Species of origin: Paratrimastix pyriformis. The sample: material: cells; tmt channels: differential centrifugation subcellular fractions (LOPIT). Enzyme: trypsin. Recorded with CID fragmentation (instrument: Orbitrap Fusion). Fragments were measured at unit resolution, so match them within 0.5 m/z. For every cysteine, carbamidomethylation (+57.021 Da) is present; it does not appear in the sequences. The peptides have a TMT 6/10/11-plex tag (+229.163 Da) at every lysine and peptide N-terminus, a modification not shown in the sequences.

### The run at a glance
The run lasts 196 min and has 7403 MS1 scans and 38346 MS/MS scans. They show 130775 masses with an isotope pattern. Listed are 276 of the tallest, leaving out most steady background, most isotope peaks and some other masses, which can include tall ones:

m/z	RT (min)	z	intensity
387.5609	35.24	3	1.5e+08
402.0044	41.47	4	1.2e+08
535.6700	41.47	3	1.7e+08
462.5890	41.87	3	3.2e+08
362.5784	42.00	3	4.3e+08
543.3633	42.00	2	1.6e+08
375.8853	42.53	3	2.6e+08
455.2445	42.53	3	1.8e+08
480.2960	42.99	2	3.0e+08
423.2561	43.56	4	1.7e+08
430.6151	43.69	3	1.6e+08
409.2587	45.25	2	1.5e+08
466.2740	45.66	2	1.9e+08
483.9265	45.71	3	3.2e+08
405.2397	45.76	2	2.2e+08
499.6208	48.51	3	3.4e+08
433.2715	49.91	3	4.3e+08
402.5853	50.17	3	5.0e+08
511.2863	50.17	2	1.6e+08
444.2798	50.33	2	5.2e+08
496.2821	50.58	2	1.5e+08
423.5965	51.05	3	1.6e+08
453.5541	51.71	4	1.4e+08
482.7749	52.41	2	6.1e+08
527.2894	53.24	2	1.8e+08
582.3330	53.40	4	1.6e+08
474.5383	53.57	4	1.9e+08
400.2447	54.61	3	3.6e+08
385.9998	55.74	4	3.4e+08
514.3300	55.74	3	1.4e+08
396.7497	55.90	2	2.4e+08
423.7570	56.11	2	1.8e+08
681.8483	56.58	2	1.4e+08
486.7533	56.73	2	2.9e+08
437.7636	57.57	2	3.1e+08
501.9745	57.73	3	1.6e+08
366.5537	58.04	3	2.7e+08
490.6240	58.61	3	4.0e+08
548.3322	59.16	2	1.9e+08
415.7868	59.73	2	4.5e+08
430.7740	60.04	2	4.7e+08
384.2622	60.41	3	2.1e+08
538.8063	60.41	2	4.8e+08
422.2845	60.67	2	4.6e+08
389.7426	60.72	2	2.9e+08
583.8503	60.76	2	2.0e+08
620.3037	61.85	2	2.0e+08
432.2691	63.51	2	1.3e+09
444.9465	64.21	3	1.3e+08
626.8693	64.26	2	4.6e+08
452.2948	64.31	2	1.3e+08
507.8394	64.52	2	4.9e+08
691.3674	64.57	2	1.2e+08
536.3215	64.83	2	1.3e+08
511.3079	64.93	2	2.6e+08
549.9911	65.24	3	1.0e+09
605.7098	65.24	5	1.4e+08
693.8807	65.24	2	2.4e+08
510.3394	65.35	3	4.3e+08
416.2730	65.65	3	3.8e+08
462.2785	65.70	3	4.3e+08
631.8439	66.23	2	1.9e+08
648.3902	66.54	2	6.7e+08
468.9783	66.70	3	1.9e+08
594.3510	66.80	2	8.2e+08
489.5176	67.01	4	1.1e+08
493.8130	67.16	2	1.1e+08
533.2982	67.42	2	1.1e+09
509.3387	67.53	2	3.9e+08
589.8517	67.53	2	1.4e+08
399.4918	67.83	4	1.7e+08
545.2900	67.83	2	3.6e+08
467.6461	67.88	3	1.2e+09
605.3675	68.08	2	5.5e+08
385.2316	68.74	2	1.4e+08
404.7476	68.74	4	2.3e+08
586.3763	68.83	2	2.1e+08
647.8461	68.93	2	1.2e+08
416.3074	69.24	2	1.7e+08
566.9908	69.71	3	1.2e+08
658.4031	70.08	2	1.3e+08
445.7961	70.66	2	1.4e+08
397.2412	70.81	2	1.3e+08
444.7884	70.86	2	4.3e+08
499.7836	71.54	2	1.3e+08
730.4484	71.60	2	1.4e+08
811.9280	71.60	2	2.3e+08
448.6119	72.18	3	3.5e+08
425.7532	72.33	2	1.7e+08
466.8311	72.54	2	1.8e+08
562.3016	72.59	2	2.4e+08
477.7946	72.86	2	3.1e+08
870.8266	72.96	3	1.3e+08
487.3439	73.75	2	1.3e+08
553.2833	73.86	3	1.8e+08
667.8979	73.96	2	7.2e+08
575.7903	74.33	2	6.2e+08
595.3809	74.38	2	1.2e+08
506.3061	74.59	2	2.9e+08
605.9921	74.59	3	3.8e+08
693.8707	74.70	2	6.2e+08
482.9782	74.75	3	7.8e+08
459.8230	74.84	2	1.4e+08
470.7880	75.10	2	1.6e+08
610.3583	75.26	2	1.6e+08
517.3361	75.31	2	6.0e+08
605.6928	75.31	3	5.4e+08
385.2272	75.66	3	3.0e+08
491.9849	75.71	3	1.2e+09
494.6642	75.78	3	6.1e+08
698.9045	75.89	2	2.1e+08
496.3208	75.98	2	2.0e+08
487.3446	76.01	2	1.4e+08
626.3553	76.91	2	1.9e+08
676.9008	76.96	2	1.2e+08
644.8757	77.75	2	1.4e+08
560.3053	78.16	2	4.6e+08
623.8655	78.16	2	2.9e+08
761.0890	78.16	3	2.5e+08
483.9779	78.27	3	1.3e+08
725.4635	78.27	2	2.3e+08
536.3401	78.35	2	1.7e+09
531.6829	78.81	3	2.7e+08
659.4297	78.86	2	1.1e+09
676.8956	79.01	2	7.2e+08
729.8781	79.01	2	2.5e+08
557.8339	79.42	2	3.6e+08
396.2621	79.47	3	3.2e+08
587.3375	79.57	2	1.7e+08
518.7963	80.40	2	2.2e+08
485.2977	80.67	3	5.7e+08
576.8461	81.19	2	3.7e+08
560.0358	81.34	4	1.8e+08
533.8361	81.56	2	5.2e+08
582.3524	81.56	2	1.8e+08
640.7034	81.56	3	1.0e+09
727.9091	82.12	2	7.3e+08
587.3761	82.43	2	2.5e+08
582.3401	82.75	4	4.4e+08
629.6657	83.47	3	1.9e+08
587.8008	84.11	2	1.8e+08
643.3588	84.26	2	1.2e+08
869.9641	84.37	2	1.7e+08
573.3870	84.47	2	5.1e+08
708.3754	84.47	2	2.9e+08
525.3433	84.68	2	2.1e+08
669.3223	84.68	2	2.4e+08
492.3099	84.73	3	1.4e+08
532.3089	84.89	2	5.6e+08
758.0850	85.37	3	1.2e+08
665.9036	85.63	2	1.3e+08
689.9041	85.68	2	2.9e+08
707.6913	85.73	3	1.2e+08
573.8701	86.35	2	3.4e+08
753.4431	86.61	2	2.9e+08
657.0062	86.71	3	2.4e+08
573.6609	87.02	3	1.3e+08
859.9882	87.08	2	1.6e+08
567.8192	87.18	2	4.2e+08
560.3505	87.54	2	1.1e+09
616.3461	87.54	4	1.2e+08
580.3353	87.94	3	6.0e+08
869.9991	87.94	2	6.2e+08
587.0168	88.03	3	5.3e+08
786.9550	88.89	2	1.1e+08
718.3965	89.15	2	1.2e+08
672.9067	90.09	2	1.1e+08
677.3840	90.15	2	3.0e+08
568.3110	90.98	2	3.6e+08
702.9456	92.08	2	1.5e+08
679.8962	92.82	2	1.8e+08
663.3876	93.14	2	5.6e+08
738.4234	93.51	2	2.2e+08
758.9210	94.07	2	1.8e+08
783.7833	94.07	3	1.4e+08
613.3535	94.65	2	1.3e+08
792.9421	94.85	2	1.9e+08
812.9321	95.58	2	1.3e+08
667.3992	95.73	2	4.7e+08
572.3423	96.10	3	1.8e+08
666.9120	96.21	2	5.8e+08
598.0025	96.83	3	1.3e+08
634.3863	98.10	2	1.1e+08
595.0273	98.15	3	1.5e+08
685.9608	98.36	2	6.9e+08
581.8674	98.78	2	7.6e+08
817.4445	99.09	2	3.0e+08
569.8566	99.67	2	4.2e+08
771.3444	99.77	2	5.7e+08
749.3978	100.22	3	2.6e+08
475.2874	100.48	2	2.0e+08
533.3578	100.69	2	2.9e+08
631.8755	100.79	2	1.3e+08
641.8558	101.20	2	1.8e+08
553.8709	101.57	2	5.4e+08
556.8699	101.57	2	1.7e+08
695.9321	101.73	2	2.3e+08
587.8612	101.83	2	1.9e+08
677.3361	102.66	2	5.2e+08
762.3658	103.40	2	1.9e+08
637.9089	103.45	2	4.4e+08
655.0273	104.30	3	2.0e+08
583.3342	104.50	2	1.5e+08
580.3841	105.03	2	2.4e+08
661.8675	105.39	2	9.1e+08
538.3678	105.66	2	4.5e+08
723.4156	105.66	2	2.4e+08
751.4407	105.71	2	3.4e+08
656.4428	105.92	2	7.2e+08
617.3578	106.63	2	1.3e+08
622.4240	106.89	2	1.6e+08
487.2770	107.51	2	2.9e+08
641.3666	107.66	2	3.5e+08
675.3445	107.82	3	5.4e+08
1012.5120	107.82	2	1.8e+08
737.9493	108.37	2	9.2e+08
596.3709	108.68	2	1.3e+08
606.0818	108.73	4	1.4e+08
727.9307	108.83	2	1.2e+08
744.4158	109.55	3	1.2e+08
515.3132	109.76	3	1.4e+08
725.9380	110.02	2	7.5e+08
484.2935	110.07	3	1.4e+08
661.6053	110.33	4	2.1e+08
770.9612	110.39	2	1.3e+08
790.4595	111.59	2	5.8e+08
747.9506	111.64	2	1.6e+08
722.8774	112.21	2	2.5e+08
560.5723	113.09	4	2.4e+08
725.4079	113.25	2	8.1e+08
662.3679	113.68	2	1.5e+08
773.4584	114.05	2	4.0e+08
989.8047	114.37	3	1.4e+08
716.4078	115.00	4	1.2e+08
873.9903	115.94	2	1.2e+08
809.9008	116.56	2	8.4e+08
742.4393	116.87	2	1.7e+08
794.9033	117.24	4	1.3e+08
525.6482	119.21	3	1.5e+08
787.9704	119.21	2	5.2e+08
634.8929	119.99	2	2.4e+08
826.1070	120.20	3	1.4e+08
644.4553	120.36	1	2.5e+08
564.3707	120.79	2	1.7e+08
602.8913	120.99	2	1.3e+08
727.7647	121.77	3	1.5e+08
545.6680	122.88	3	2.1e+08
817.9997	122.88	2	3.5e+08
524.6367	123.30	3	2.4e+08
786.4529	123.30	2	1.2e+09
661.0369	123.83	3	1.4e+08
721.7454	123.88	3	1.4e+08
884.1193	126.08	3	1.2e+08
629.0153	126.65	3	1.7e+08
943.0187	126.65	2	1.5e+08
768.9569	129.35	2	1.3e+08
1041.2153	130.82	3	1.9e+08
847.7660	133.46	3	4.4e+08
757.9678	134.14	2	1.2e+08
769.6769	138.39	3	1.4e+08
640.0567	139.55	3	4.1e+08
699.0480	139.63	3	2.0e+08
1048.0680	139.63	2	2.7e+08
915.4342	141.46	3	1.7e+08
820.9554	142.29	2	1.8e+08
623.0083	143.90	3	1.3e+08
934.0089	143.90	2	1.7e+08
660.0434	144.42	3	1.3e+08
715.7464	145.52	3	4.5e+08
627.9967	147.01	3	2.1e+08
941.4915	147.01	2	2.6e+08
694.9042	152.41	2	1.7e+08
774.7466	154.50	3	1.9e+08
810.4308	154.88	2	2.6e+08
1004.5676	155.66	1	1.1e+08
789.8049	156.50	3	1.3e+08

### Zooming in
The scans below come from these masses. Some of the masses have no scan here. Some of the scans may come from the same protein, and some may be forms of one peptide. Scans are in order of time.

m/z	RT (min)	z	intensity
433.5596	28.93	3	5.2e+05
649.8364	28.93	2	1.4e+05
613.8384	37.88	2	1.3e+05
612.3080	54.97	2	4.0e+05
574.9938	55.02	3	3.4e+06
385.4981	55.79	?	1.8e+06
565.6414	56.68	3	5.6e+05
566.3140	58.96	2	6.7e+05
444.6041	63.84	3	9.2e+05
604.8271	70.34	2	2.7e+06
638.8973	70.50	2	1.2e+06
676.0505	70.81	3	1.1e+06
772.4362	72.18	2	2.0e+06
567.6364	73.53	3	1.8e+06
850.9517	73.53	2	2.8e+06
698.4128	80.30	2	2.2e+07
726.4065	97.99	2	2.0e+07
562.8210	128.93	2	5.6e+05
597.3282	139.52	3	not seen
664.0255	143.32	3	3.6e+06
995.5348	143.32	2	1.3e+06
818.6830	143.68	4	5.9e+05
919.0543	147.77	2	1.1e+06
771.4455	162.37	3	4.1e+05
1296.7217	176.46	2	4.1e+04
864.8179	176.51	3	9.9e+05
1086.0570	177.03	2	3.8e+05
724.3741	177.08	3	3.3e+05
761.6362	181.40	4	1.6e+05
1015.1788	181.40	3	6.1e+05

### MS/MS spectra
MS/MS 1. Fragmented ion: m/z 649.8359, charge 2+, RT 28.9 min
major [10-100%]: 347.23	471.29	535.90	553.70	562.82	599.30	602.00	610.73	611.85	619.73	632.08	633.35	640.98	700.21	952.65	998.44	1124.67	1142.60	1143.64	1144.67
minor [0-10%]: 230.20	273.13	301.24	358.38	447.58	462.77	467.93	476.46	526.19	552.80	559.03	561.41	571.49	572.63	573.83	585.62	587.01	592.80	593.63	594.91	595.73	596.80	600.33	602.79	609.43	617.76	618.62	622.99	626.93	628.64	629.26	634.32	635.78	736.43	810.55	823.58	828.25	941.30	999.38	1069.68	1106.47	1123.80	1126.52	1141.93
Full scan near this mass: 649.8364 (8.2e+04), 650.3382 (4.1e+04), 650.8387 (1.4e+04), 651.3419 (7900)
Proposed sequence: AGLQHSEGDR [near certain]
Marked peaks: 347.23 [y3], 700.21 [y6], 828.25 [y7], 941.30 [y8], 998.44 [y9], 301.24 [b1], 358.38 [b2], 471.29 [b3], 599.30 [b4], 736.43 [b5], 823.58 [b6], 952.65 [b7], 1124.67 [b9], 1106.47 [b9-18], 571.49 [a4], 562.82 [b9^2 or y5], 640.98 [p-18^2], 600.33 [b4 isotope], 999.38 [y9 isotope]

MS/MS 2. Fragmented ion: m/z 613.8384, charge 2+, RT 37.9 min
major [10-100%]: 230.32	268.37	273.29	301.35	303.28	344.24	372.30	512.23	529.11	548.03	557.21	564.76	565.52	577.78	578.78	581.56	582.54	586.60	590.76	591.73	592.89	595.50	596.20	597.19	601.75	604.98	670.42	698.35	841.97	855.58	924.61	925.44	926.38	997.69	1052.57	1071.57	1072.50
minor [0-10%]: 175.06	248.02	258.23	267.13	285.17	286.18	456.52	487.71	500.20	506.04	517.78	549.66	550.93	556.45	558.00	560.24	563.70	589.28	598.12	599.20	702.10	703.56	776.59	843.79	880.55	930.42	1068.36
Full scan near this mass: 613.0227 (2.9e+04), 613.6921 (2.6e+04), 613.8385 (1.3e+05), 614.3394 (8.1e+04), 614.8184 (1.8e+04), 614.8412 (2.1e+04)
Proposed sequence: AAPQTPEQR [near certain]
Marked peaks: 175.06 [y1], 303.28 [y2], 529.11 [y4], 855.58 [y7], 926.38 [y8], 301.35 [b1], 372.30 [b2], 698.35 [b5], 924.61 [b7], 1052.57 [b8], 285.17 [y2-18], 512.23 [y4-17], 273.29 [a1], 344.24 [a2], 604.98 [p-18^2], 925.44 [b7 isotope]

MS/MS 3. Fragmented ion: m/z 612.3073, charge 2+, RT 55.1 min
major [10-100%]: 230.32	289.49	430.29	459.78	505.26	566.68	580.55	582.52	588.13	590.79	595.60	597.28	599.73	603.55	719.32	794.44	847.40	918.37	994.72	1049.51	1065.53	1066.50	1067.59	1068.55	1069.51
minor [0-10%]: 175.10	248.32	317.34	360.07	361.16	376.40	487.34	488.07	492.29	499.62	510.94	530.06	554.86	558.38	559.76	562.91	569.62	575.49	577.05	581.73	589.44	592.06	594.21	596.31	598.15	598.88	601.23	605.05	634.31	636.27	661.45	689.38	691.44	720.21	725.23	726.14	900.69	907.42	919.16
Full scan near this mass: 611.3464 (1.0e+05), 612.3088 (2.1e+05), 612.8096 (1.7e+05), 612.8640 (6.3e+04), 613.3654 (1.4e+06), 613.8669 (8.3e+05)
Proposed sequence: SLCEQAMR [near certain]
Marked peaks: 175.10 [y1], 505.26 [y4], 634.31 [y5], 794.44 [y6], 907.42 [y7], 317.34 [b1], 430.29 [b2], 719.32 [b4], 847.40 [b5], 918.37 [b6], 1049.51 [b7], 603.55 [p-18^2], 720.21 [b4 isotope]

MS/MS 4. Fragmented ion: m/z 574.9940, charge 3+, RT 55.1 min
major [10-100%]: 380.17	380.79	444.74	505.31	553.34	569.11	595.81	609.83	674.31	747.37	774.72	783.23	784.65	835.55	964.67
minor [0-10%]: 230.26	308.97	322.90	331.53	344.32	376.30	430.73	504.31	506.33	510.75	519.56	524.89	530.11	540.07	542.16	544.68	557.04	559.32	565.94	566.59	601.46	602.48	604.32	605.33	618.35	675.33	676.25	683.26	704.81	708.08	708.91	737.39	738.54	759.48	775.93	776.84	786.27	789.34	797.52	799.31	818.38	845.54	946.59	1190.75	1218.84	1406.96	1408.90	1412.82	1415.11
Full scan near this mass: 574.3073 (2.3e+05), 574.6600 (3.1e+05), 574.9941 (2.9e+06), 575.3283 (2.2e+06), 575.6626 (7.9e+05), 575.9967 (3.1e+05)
Proposed sequence: GKDECGIEK [near certain]
Marked peaks: 376.30 [y1], 505.31 [y2], 618.35 [y3], 835.55 [y5], 964.67 [y6], 759.48 [b3], 380.17 [b3^2], 444.74 [b4^2], 524.89 [b5^2], 553.34 [b6^2], 609.83 [b7^2], 674.31 [b8^2], 946.59 [y6-18], 569.11 [p-18^3], 506.33 [y2 isotope]

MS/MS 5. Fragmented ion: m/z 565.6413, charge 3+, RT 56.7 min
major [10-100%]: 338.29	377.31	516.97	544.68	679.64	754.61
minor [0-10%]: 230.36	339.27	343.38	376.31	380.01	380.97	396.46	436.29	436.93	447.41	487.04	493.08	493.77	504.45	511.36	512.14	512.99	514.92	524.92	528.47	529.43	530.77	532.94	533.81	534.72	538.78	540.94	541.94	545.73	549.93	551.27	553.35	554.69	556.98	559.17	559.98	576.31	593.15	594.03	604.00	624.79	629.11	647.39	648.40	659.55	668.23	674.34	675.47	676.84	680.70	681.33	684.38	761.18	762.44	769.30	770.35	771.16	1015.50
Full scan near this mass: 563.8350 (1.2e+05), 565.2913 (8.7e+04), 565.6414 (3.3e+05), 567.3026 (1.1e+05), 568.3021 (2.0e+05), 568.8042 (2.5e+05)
Proposed sequence: none found

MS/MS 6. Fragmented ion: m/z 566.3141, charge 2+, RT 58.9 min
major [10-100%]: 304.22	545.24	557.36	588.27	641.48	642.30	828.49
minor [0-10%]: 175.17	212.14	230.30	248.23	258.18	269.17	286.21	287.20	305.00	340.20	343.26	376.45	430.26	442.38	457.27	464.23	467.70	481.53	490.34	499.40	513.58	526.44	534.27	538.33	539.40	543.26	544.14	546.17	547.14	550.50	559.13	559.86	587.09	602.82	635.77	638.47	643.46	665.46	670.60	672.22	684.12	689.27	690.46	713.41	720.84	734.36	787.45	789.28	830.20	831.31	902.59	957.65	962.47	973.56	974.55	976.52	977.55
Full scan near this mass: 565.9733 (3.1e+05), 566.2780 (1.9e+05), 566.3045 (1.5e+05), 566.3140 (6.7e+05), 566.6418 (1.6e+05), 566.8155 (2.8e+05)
Proposed sequence: LVAEADER [very likely]
Marked peaks: 175.17 [y1], 304.22 [y2], 490.34 [y4], 690.46 [y6], 789.28 [y7], 343.26 [b1], 442.38 [b2], 513.58 [b3], 713.41 [b5], 828.49 [b6], 957.65 [b7], 286.21 [y2-18], 287.20 [y2-17], 557.36 [p-18^2]

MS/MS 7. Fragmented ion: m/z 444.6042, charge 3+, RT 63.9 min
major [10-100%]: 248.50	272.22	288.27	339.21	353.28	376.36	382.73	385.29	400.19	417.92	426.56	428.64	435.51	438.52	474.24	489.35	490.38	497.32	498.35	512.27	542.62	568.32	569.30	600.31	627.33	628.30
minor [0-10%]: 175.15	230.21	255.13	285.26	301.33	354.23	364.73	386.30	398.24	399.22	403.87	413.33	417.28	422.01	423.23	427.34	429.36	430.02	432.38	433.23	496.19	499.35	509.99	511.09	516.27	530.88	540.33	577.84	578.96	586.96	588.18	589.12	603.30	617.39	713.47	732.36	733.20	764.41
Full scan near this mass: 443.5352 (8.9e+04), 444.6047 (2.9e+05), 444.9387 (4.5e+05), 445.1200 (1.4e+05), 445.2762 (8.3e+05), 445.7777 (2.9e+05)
Proposed sequence: APVAHEIIPR [near certain]
Marked peaks: 175.15 [y1], 272.22 [y2], 385.29 [y3], 498.35 [y4], 627.33 [y5], 764.41 [y6], 382.73 [y6^2], 516.27 [y9^2], 301.33 [b1], 398.24 [b2], 497.32 [b3], 568.32 [b4], 353.28 [b5^2], 417.92 [b6^2], 474.24 [b7^2], 530.88 [b8^2], 255.13 [y2-17], 438.52 [p-18^3], 499.35 [y4 isotope], 569.30 [b4 isotope], 628.30 [y5 isotope]

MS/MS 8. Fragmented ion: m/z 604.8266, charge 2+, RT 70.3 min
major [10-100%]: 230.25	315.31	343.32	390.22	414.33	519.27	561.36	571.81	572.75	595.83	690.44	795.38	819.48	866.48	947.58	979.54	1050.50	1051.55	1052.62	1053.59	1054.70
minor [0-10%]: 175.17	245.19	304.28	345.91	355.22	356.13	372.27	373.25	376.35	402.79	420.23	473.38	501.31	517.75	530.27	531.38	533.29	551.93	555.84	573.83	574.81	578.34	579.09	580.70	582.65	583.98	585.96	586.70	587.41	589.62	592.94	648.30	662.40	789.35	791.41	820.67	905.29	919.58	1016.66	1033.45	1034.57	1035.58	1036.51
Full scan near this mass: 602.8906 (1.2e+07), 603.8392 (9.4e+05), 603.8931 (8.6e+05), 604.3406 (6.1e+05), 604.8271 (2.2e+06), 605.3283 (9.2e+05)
Proposed sequence: IAFEEQSR [near certain]
Marked peaks: 175.17 [y1], 390.22 [y3], 519.27 [y4], 648.30 [y5], 795.38 [y6], 866.48 [y7], 343.32 [b1], 414.33 [b2], 561.36 [b3], 690.44 [b4], 819.48 [b5], 947.58 [b6], 1034.57 [b7], 245.19 [y2-17], 372.27 [y3-18], 501.31 [y4-18], 315.31 [a1], 662.40 [a4], 595.83 [p-18^2], 820.67 [b5 isotope], 1035.58 [b7 isotope]

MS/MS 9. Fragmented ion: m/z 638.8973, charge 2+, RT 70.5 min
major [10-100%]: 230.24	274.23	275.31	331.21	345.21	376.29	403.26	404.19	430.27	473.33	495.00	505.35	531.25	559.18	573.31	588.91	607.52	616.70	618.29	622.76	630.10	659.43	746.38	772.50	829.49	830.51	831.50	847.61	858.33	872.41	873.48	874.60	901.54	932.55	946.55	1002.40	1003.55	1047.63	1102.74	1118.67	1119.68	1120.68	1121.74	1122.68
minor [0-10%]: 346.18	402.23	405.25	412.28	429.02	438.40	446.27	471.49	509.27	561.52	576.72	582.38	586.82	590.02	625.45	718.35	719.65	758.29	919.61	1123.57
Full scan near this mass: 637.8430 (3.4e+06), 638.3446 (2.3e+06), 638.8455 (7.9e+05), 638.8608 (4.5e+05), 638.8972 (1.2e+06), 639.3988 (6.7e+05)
Proposed sequence: TVTQLEK [near certain]
Marked peaks: 376.29 [y1], 505.35 [y2], 618.29 [y3], 746.38 [y4], 847.61 [y5], 946.55 [y6], 331.21 [b1], 430.27 [b2], 531.25 [b3], 659.43 [b4], 772.50 [b5], 901.54 [b6], 829.49 [y5-18], 830.51 [y5-17], 412.28 [b2-18], 402.23 [a2], 630.10 [p-18^2]

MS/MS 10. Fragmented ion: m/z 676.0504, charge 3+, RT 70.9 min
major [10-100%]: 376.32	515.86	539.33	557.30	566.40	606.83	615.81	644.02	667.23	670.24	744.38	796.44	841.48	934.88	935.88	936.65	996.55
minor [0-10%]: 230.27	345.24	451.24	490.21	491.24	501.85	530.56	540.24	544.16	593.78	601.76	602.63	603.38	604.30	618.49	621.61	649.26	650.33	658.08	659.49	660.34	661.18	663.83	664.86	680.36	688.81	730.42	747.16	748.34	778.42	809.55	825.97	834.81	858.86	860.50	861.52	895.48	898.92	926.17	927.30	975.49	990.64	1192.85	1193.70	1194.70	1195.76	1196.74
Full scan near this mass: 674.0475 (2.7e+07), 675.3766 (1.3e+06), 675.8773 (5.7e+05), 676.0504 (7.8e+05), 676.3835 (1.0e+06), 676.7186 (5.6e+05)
Proposed sequence: DKAQETVEQYK [near certain]
Marked peaks: 376.32 [y1], 539.33 [y2], 667.23 [y3], 796.44 [y4], 895.48 [y5], 996.55 [y6], 841.48 [y10^2], 345.24 [b1], 451.24 [b4^2], 515.86 [b5^2], 566.40 [b6^2], 615.81 [b7^2], 680.36 [b8^2], 744.38 [b9^2], 825.97 [b10^2], 650.33 [y3-17], 778.42 [y4-18], 557.30 [b6-18^2], 606.83 [b7-18^2], 490.21 [y6-17^2 or y6-18^2], 670.24 [p-18^3], 540.24 [y2 isotope]

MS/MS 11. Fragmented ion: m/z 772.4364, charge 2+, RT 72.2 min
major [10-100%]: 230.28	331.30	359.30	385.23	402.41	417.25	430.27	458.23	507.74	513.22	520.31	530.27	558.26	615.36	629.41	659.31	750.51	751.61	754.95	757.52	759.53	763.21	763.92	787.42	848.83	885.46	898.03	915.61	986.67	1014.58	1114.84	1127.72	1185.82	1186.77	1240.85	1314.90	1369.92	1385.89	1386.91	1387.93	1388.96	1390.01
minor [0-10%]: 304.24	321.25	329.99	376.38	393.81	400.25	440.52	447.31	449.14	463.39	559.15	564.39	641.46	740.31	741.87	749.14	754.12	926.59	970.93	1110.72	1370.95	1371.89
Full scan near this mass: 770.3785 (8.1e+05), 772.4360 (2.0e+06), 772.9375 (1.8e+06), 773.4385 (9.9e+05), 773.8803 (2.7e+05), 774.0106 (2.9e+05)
Proposed sequence: EAQTQQVLLER [near certain]
Marked peaks: 304.24 [y2], 417.25 [y3], 629.41 [y5], 757.52 [y6], 885.46 [y7], 986.67 [y8], 1114.84 [y9], 1185.82 [y10], 359.30 [b1], 430.27 [b2], 558.26 [b3], 659.31 [b4], 787.42 [b5], 915.61 [b6], 1014.58 [b7], 1127.72 [b8], 1240.85 [b9], 1369.92 [b10], 400.25 [y3-17], 641.46 [b4-18], 1110.72 [b8-17], 331.30 [a1], 402.41 [a2], 759.53 [a5], 530.27 [y4 or a3], 763.92 [p-18^2], 559.15 [b3 isotope], 1186.77 [y10 isotope], 1370.95 [b10 isotope]

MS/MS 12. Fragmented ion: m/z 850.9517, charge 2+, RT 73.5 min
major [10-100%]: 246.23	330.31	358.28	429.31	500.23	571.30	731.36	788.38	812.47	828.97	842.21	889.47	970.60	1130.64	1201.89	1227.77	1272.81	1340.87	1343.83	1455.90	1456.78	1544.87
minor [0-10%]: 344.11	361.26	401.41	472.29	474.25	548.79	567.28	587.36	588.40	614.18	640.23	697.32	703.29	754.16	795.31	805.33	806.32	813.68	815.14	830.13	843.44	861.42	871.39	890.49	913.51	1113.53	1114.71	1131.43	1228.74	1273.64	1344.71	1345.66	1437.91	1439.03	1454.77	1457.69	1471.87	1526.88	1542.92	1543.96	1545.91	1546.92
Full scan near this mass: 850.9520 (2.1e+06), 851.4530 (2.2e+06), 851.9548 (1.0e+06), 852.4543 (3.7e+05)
Proposed sequence: QAAACGTPQIIDAR [near certain]
Marked peaks: 246.23 [y2], 361.26 [y3], 474.25 [y4], 587.36 [y5], 812.47 [y7], 913.51 [y8], 970.60 [y9], 1130.64 [y10], 1201.89 [y11], 1272.81 [y12], 1343.83 [y13], 358.28 [b1], 429.31 [b2], 500.23 [b3], 571.30 [b4], 731.36 [b5], 788.38 [b6], 889.47 [b7], 1114.71 [b9], 1227.77 [b10], 1340.87 [b11], 1455.90 [b12], 1526.88 [b13], 344.11 [y3-17], 1113.53 [y10-17], 871.39 [b7-18], 1437.91 [b12-18], 330.31 [a1], 401.41 [a2], 472.29 [a3], 861.42 [a7], 842.21 [p-18^2], 890.49 [b7 isotope], 1228.74 [b10 isotope], 1273.64 [y12 isotope], 1344.71 [y13 isotope], 1439.03 [b12-18 isotope], 1456.78 [b12 isotope]

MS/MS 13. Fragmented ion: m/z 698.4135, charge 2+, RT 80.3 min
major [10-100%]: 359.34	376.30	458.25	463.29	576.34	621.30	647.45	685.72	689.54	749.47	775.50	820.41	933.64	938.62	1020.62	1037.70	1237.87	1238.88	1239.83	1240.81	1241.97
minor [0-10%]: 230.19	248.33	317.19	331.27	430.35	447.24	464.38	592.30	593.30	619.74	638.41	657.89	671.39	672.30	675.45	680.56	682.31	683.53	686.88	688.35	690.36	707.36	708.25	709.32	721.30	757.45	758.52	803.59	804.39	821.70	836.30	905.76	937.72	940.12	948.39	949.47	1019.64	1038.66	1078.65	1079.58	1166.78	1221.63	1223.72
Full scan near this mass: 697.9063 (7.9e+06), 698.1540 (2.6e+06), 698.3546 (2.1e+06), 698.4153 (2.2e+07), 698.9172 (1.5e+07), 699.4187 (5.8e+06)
Proposed sequence: EVYQAISK [near certain]
Marked peaks: 376.30 [y1], 463.29 [y2], 576.34 [y3], 647.45 [y4], 775.50 [y5], 938.62 [y6], 1037.70 [y7], 458.25 [b2], 621.30 [b3], 749.47 [b4], 820.41 [b5], 933.64 [b6], 1020.62 [b7], 757.45 [y5-18], 758.52 [y5-17], 1019.64 [y7-18], 331.27 [a1], 430.35 [a2], 593.30 [a3], 359.34 [b1 or y1-17], 689.54 [p-18^2], 464.38 [y2 isotope], 1038.66 [y7 isotope]

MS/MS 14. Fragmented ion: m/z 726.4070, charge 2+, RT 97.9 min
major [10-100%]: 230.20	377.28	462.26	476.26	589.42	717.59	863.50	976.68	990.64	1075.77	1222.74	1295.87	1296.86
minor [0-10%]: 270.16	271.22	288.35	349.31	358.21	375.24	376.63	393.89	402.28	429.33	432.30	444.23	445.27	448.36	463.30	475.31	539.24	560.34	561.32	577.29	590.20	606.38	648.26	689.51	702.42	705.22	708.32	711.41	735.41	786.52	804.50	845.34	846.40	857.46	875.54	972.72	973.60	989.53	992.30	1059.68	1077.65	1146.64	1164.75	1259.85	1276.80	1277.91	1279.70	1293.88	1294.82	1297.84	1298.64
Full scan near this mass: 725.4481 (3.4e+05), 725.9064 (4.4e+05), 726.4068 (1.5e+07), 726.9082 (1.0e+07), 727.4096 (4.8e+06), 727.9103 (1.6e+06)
Proposed sequence: FVLQSADSSLR [near certain]
Marked peaks: 375.24 [y3], 462.26 [y4], 577.29 [y5], 648.26 [y6], 735.41 [y7], 863.50 [y8], 976.68 [y9], 1075.77 [y10], 377.28 [b1], 476.26 [b2], 589.42 [b3], 804.50 [b5], 875.54 [b6], 990.64 [b7], 1077.65 [b8], 1164.75 [b9], 1277.91 [b10], 271.22 [y2-17], 444.23 [y4-18], 846.40 [y8-17], 786.52 [b5-18], 857.46 [b6-18], 973.60 [b7-17], 1146.64 [b9-18], 1259.85 [b10-18], 349.31 [a1], 448.36 [a2], 561.32 [a3], 689.51 [a4], 463.30 [y4 isotope]

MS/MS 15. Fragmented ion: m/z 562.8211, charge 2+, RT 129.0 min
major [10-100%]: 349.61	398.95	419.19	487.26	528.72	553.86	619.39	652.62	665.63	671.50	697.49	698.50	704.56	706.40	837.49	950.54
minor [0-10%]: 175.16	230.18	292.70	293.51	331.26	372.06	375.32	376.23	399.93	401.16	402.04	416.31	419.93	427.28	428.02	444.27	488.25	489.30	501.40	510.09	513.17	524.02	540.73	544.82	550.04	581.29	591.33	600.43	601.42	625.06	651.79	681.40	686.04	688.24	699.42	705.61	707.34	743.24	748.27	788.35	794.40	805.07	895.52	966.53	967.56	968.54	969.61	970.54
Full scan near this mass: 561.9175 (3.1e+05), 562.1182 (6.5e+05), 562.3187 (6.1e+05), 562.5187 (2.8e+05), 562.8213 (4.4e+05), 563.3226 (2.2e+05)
Proposed sequence: TIFDMLR [very likely]
Marked peaks: 175.16 [y1], 419.19 [y3], 681.40 [y5], 794.40 [y6], 331.26 [b1], 444.27 [b2], 591.33 [b3], 706.40 [b4], 837.49 [b5], 950.54 [b6], 416.31 [a2], 553.86 [p-18^2], 707.34 [b4 isotope]

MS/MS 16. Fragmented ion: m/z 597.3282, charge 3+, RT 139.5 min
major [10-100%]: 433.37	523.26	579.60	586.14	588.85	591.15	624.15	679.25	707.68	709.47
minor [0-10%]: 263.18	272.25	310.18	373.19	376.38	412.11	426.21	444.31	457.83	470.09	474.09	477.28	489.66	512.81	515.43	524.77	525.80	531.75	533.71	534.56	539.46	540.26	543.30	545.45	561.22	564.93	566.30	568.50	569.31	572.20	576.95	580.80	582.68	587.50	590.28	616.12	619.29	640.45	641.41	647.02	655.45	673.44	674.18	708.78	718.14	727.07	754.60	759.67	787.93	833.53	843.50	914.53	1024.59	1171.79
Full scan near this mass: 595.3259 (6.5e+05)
Proposed sequence: FLENAYGFWGK [likely]
Marked peaks: 376.38 [y1], 433.37 [y2], 707.68 [y10^2], 1024.59 [b7], 679.25 [b9^2], 586.14 [y8^2 or b8^2], 619.29 [y3 or b3]

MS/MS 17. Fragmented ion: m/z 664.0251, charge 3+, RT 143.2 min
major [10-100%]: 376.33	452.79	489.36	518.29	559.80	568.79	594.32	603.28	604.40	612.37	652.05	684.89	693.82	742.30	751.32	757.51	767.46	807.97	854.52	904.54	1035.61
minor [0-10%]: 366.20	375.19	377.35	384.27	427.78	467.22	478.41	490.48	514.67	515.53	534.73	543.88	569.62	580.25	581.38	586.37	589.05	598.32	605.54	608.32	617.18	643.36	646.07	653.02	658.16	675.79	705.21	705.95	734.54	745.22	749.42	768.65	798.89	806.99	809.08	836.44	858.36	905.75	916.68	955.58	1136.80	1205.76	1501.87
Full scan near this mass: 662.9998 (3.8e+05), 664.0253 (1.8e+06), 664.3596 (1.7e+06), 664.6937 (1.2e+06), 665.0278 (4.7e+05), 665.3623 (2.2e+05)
Proposed sequence: AELDVFMTSYDLK [near certain]
Marked peaks: 376.33 [y1], 489.36 [y2], 604.40 [y3], 767.46 [y4], 384.27 [y4^2], 854.52 [y5], 427.78 [y5^2], 955.58 [y6], 478.41 [y6^2], 543.88 [y7^2], 757.51 [b5], 904.54 [b6], 452.79 [b6^2], 1035.61 [b7], 518.29 [b7^2], 1136.80 [b8], 568.79 [b8^2], 612.37 [b9^2], 693.82 [b10^2], 1501.87 [b11], 751.32 [b11^2], 807.97 [b12^2], 586.37 [y3-18], 749.42 [y4-18], 608.32 [y8-18^2], 559.80 [b8-18^2], 603.28 [b9-18^2], 684.89 [b10-18^2], 742.30 [b11-18^2], 798.89 [b12-18^2], 377.35 [y1 isotope], 490.48 [y2 isotope], 605.54 [y3 isotope], 768.65 [y4 isotope]

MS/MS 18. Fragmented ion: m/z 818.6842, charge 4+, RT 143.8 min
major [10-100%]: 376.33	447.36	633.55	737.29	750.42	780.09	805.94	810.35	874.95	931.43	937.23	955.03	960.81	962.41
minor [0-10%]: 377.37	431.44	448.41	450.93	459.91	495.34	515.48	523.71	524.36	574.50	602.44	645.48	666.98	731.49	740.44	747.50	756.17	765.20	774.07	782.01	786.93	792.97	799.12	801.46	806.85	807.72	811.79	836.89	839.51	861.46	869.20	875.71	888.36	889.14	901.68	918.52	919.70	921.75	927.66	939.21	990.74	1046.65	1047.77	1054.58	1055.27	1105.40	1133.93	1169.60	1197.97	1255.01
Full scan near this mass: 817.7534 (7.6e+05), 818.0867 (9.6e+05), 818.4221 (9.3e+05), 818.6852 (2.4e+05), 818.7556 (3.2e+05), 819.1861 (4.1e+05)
Proposed sequence: unidentified

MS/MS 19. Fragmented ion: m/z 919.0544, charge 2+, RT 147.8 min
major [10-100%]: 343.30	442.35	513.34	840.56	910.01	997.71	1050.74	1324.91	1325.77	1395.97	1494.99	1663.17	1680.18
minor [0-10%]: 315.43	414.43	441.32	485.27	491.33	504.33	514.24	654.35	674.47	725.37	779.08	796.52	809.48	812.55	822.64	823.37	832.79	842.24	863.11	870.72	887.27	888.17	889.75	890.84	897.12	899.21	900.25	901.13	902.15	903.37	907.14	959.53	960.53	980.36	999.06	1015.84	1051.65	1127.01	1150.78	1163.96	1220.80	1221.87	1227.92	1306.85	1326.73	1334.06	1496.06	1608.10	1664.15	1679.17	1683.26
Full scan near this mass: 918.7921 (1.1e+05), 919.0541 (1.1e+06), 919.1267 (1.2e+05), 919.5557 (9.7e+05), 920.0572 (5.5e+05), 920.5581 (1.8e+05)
Proposed sequence: LVAPTEPLLGLTLDR [near certain]
Marked peaks: 504.33 [y4], 674.47 [y6], 997.71 [y9], 1227.92 [y11], 1324.91 [y12], 1395.97 [y13], 1494.99 [y14], 343.30 [b1], 442.35 [b2], 513.34 [b3], 840.56 [b6], 1050.74 [b8], 1163.96 [b9], 1220.80 [b10], 1334.06 [b11], 1663.17 [b14], 1306.85 [y12-18], 822.64 [b6-18], 315.43 [a1], 414.43 [a2], 812.55 [a6], 910.01 [p-18^2], 514.24 [b3 isotope], 1051.65 [b8 isotope], 1221.87 [b10 isotope], 1325.77 [y12 isotope], 1496.06 [y14 isotope], 1664.15 [b14 isotope]

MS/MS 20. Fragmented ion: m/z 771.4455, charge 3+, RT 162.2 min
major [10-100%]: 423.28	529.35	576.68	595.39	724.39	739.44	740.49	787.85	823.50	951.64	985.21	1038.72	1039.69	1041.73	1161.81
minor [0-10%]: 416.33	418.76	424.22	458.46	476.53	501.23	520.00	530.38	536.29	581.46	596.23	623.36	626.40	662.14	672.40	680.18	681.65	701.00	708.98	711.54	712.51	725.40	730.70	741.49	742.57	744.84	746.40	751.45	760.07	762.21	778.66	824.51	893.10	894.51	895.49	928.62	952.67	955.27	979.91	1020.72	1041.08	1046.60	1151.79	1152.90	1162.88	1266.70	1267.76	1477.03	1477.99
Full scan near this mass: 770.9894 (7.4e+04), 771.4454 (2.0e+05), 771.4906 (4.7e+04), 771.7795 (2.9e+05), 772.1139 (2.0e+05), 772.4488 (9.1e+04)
Proposed sequence: EGIPLPPIDLSGAVEHLIGR [near certain]
Marked peaks: 458.46 [y4], 595.39 [y5], 724.39 [y6], 823.50 [y7], 894.51 [y8], 951.64 [y9], 1038.72 [y10], 1151.79 [y11], 576.68 [y11^2], 1266.70 [y12], 423.28 [y12^3], 787.85 [y15^2], 416.33 [b2], 529.35 [b3], 626.40 [b4], 739.44 [b5], 1046.60 [b8], 1161.81 [b9], 1041.08 [b18^2], 672.40 [b11-18^2], 701.00 [b12-18^2], 530.38 [b3 isotope], 596.23 [y5 isotope], 740.49 [b5 isotope], 824.51 [y7 isotope], 952.67 [y9 isotope], 1152.90 [y11 isotope], 1162.88 [b9 isotope]

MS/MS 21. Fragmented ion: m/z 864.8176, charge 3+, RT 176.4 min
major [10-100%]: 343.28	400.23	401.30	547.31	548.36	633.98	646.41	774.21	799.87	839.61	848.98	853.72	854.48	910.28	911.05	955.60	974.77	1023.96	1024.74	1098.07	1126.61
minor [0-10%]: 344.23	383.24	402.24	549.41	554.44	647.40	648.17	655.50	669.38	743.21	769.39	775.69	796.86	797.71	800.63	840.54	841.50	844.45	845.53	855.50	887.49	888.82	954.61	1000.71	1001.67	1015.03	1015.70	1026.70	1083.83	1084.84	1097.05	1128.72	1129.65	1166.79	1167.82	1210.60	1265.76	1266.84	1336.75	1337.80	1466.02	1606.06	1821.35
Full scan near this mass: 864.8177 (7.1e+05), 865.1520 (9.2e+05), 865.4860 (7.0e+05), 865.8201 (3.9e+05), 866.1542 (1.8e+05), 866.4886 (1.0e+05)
Proposed sequence: LPNTLADPDVAQQLLQVFGPAR [near certain]
Marked peaks: 400.23 [y4], 547.31 [y5], 646.41 [y6], 887.49 [y8], 1000.71 [y9], 1128.72 [y10], 554.44 [b3], 655.50 [b4], 839.61 [b6], 954.61 [b7], 1166.79 [b9], 1265.76 [b10], 1336.75 [b11], 796.86 [b13^2], 853.72 [b14^2], 910.28 [b15^2], 1023.96 [b17^2], 1097.05 [b18^2], 383.24 [y4-17], 844.45 [b14-18^2], 343.28 [y3 or b1], 401.30 [y4 isotope], 548.36 [y5 isotope], 647.40 [y6 isotope], 840.54 [b6 isotope], 1129.65 [y10 isotope]

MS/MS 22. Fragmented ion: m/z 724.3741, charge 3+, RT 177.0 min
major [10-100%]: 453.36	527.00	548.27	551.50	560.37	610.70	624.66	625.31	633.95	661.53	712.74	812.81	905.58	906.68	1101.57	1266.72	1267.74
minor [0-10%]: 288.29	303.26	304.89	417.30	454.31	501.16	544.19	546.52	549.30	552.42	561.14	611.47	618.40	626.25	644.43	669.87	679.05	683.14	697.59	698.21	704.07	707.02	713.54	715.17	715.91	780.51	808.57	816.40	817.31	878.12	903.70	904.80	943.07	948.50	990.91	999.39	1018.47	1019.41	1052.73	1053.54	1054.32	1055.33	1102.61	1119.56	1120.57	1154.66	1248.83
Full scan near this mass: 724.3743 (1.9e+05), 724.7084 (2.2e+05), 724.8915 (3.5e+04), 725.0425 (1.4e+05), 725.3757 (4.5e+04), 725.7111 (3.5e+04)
Proposed sequence: IWDATSDTFPFLMELR [near certain]
Marked peaks: 288.29 [y2], 417.30 [y3], 548.27 [y4], 661.53 [y5], 808.57 [y6], 905.58 [y7], 453.36 [y7^2], 1052.73 [y8], 527.00 [y8^2], 816.40 [b5], 1018.47 [b7], 1119.56 [b8], 560.37 [b8^2], 1266.72 [b9], 633.95 [b9^2], 878.12 [b13^2], 1101.57 [b8-18], 551.50 [b8-18^2], 812.81 [b12^2 or y14-18^2], 549.30 [y4 isotope], 817.31 [b5 isotope], 906.68 [y7 isotope], 1102.61 [b8-18 isotope], 1120.57 [b8 isotope]

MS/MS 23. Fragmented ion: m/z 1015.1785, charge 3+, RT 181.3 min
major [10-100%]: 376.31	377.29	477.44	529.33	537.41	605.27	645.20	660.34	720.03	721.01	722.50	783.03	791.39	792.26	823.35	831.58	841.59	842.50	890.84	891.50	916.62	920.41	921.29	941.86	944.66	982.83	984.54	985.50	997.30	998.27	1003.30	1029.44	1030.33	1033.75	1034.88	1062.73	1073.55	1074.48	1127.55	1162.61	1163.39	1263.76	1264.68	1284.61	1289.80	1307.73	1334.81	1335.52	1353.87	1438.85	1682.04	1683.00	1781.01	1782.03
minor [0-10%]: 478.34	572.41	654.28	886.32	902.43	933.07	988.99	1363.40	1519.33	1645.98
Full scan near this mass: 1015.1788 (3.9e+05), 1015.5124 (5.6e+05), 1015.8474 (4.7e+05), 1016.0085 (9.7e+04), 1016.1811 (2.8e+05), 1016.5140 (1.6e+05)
Proposed sequence: AAADSDALESFMSGVVTEIEADQTK [near certain]
Marked peaks: 376.31 [y1], 477.44 [y2], 605.27 [y3], 791.39 [y5], 920.41 [y6], 1033.75 [y7], 1162.61 [y8], 1263.76 [y9], 645.20 [b5], 831.58 [b7], 944.66 [b8], 1073.55 [b9], 537.41 [b9^2], 1307.73 [b11], 1438.85 [b12], 720.03 [b12^2], 841.59 [b15^2], 1781.01 [b16], 890.84 [b16^2], 941.86 [b17^2], 1062.73 [b19^2], 1334.81 [b24^2], 902.43 [y6-18], 1363.40 [y24-18^2], 783.03 [b14-18^2], 997.30 [b18-18^2], 377.29 [y1 isotope], 478.34 [y2 isotope], 792.26 [y5 isotope], 921.29 [y6 isotope], 1034.88 [y7 isotope], 1074.48 [b9 isotope], 1264.68 [y9 isotope], 1782.03 [b16 isotope]

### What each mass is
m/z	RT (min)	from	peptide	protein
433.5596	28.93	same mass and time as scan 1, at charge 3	AGLQHSEGDR	tRNA-dihydrouridine(47) synthase [NAD(P)(+)] (A0ABQ8UD54)
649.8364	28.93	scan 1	AGLQHSEGDR	tRNA-dihydrouridine(47) synthase [NAD(P)(+)] (A0ABQ8UD54)
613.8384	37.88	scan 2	AAPQTPEQR	SET and MYND domain-containing protein (A0ABQ8UGG0)
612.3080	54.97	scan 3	SLCEQAMR	Autophagy-related protein 2 (A0ABQ8UVF6)
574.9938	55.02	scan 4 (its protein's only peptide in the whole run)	GKDECGIEK	Cathepsin B (A0ABQ8UT81) (rests on one peptide)
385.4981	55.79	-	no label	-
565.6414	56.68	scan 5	no label	-
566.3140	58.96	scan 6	LVAEADER	Uncharacterized protein (A0ABQ8UZ27)
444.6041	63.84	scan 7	APVAHEIIPR	tRNA-dihydrouridine(47) synthase [NAD(P)(+)] (A0ABQ8UD54)
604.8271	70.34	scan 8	IAFEEQSR	Uncharacterized protein (A0ABQ8UZ27)
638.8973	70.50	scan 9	TVTQLEK	RNA cytidine acetyltransferase (A0ABQ8UV75)
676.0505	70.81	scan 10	DKAQETVEQYK	Uncharacterized protein (A0ABQ8UZ27)
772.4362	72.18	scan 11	EAQTQQVLLER	Uncharacterized protein (A0ABQ8UZ27)
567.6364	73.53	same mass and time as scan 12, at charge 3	QAAACGTPQIIDAR	Sulfurtransferase (A0ABQ8U5C7)
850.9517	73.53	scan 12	QAAACGTPQIIDAR	Sulfurtransferase (A0ABQ8U5C7)
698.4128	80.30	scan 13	EVYQAISK	AP complex subunit sigma (A0ABQ8UU79)
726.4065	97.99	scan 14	FVLQSADSSLR	Sulfurtransferase (A0ABQ8U5C7)
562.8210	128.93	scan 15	TIFDMLR	Autophagy-related protein 2 (A0ABQ8UVF6)
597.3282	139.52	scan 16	FLENAYGFWGK (uncertain)	AP complex subunit sigma (A0ABQ8UU79), if the peptide is right
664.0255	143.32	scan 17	AELDVFMTSYDLK	RNA cytidine acetyltransferase (A0ABQ8UV75)
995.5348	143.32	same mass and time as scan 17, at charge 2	AELDVFMTSYDLK	RNA cytidine acetyltransferase (A0ABQ8UV75)
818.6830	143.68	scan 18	no label	-
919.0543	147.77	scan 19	LVAPTEPLLGLTLDR	F-box domain-containing protein (A0ABQ8URL0)
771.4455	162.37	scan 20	EGIPLPPIDLSGAVEHLIGR	SET and MYND domain-containing protein (A0ABQ8UGG0)
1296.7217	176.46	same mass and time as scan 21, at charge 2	LPNTLADPDVAQQLLQVFGPAR	F-box domain-containing protein (A0ABQ8URL0)
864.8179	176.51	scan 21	LPNTLADPDVAQQLLQVFGPAR	F-box domain-containing protein (A0ABQ8URL0)
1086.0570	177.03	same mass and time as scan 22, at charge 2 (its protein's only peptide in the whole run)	IWDATSDTFPFLMELR	Transcription initiation factor TFIID subunit 5 (A0ABQ8UJQ3) (rests on one peptide)
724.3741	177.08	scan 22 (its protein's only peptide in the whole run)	IWDATSDTFPFLMELR	Transcription initiation factor TFIID subunit 5 (A0ABQ8UJQ3) (rests on one peptide)
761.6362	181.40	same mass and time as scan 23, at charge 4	AAADSDALESFMSGVVTEIEADQTK	SET and MYND domain-containing protein (A0ABQ8UGG0)
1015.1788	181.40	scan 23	AAADSDALESFMSGVVTEIEADQTK	SET and MYND domain-containing protein (A0ABQ8UGG0)

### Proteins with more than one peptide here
- Scans 1 and 7: 2 peptides of tRNA-dihydrouridine(47) synthase [NAD(P)(+)] (PAPYR_9783, A0ABQ8UD54). These scans cover residues 1373-1382 and 1658-1667 of its 1864 residues.
- Scans 2, 20 and 23: 3 peptides of SET and MYND domain-containing protein (PAPYR_5895, A0ABQ8UGG0). These scans cover residues 908-927, 1065-1073 and 1384-1408 of its 1940 residues.
- Scans 3 and 15: 2 peptides of Autophagy-related protein 2 (PAPYR_332, A0ABQ8UVF6). These scans cover residues 779-786 and 2834-2840 of its 2972 residues.
- Scans 6, 8, 10 and 11: 4 peptides of Uncharacterized protein (PAPYR_629, A0ABQ8UZ27). These scans cover residues 669-679, 1441-1448, 3174-3184 and 3200-3207 of its 3689 residues.
- Scans 9 and 17: 2 peptides of RNA cytidine acetyltransferase (PAPYR_795, A0ABQ8UV75). These scans cover residues 187-199 and 251-257 of its 445 residues.
- Scans 12 and 14: 2 peptides of Sulfurtransferase (PAPYR_10709, A0ABQ8U5C7). These scans cover residues 84-94 and 309-322 of its 530 residues.
- Scans 19 and 21: 2 peptides of F-box domain-containing protein (PAPYR_2939, A0ABQ8URL0). These scans cover residues 356-370 and 584-605 of its 662 residues.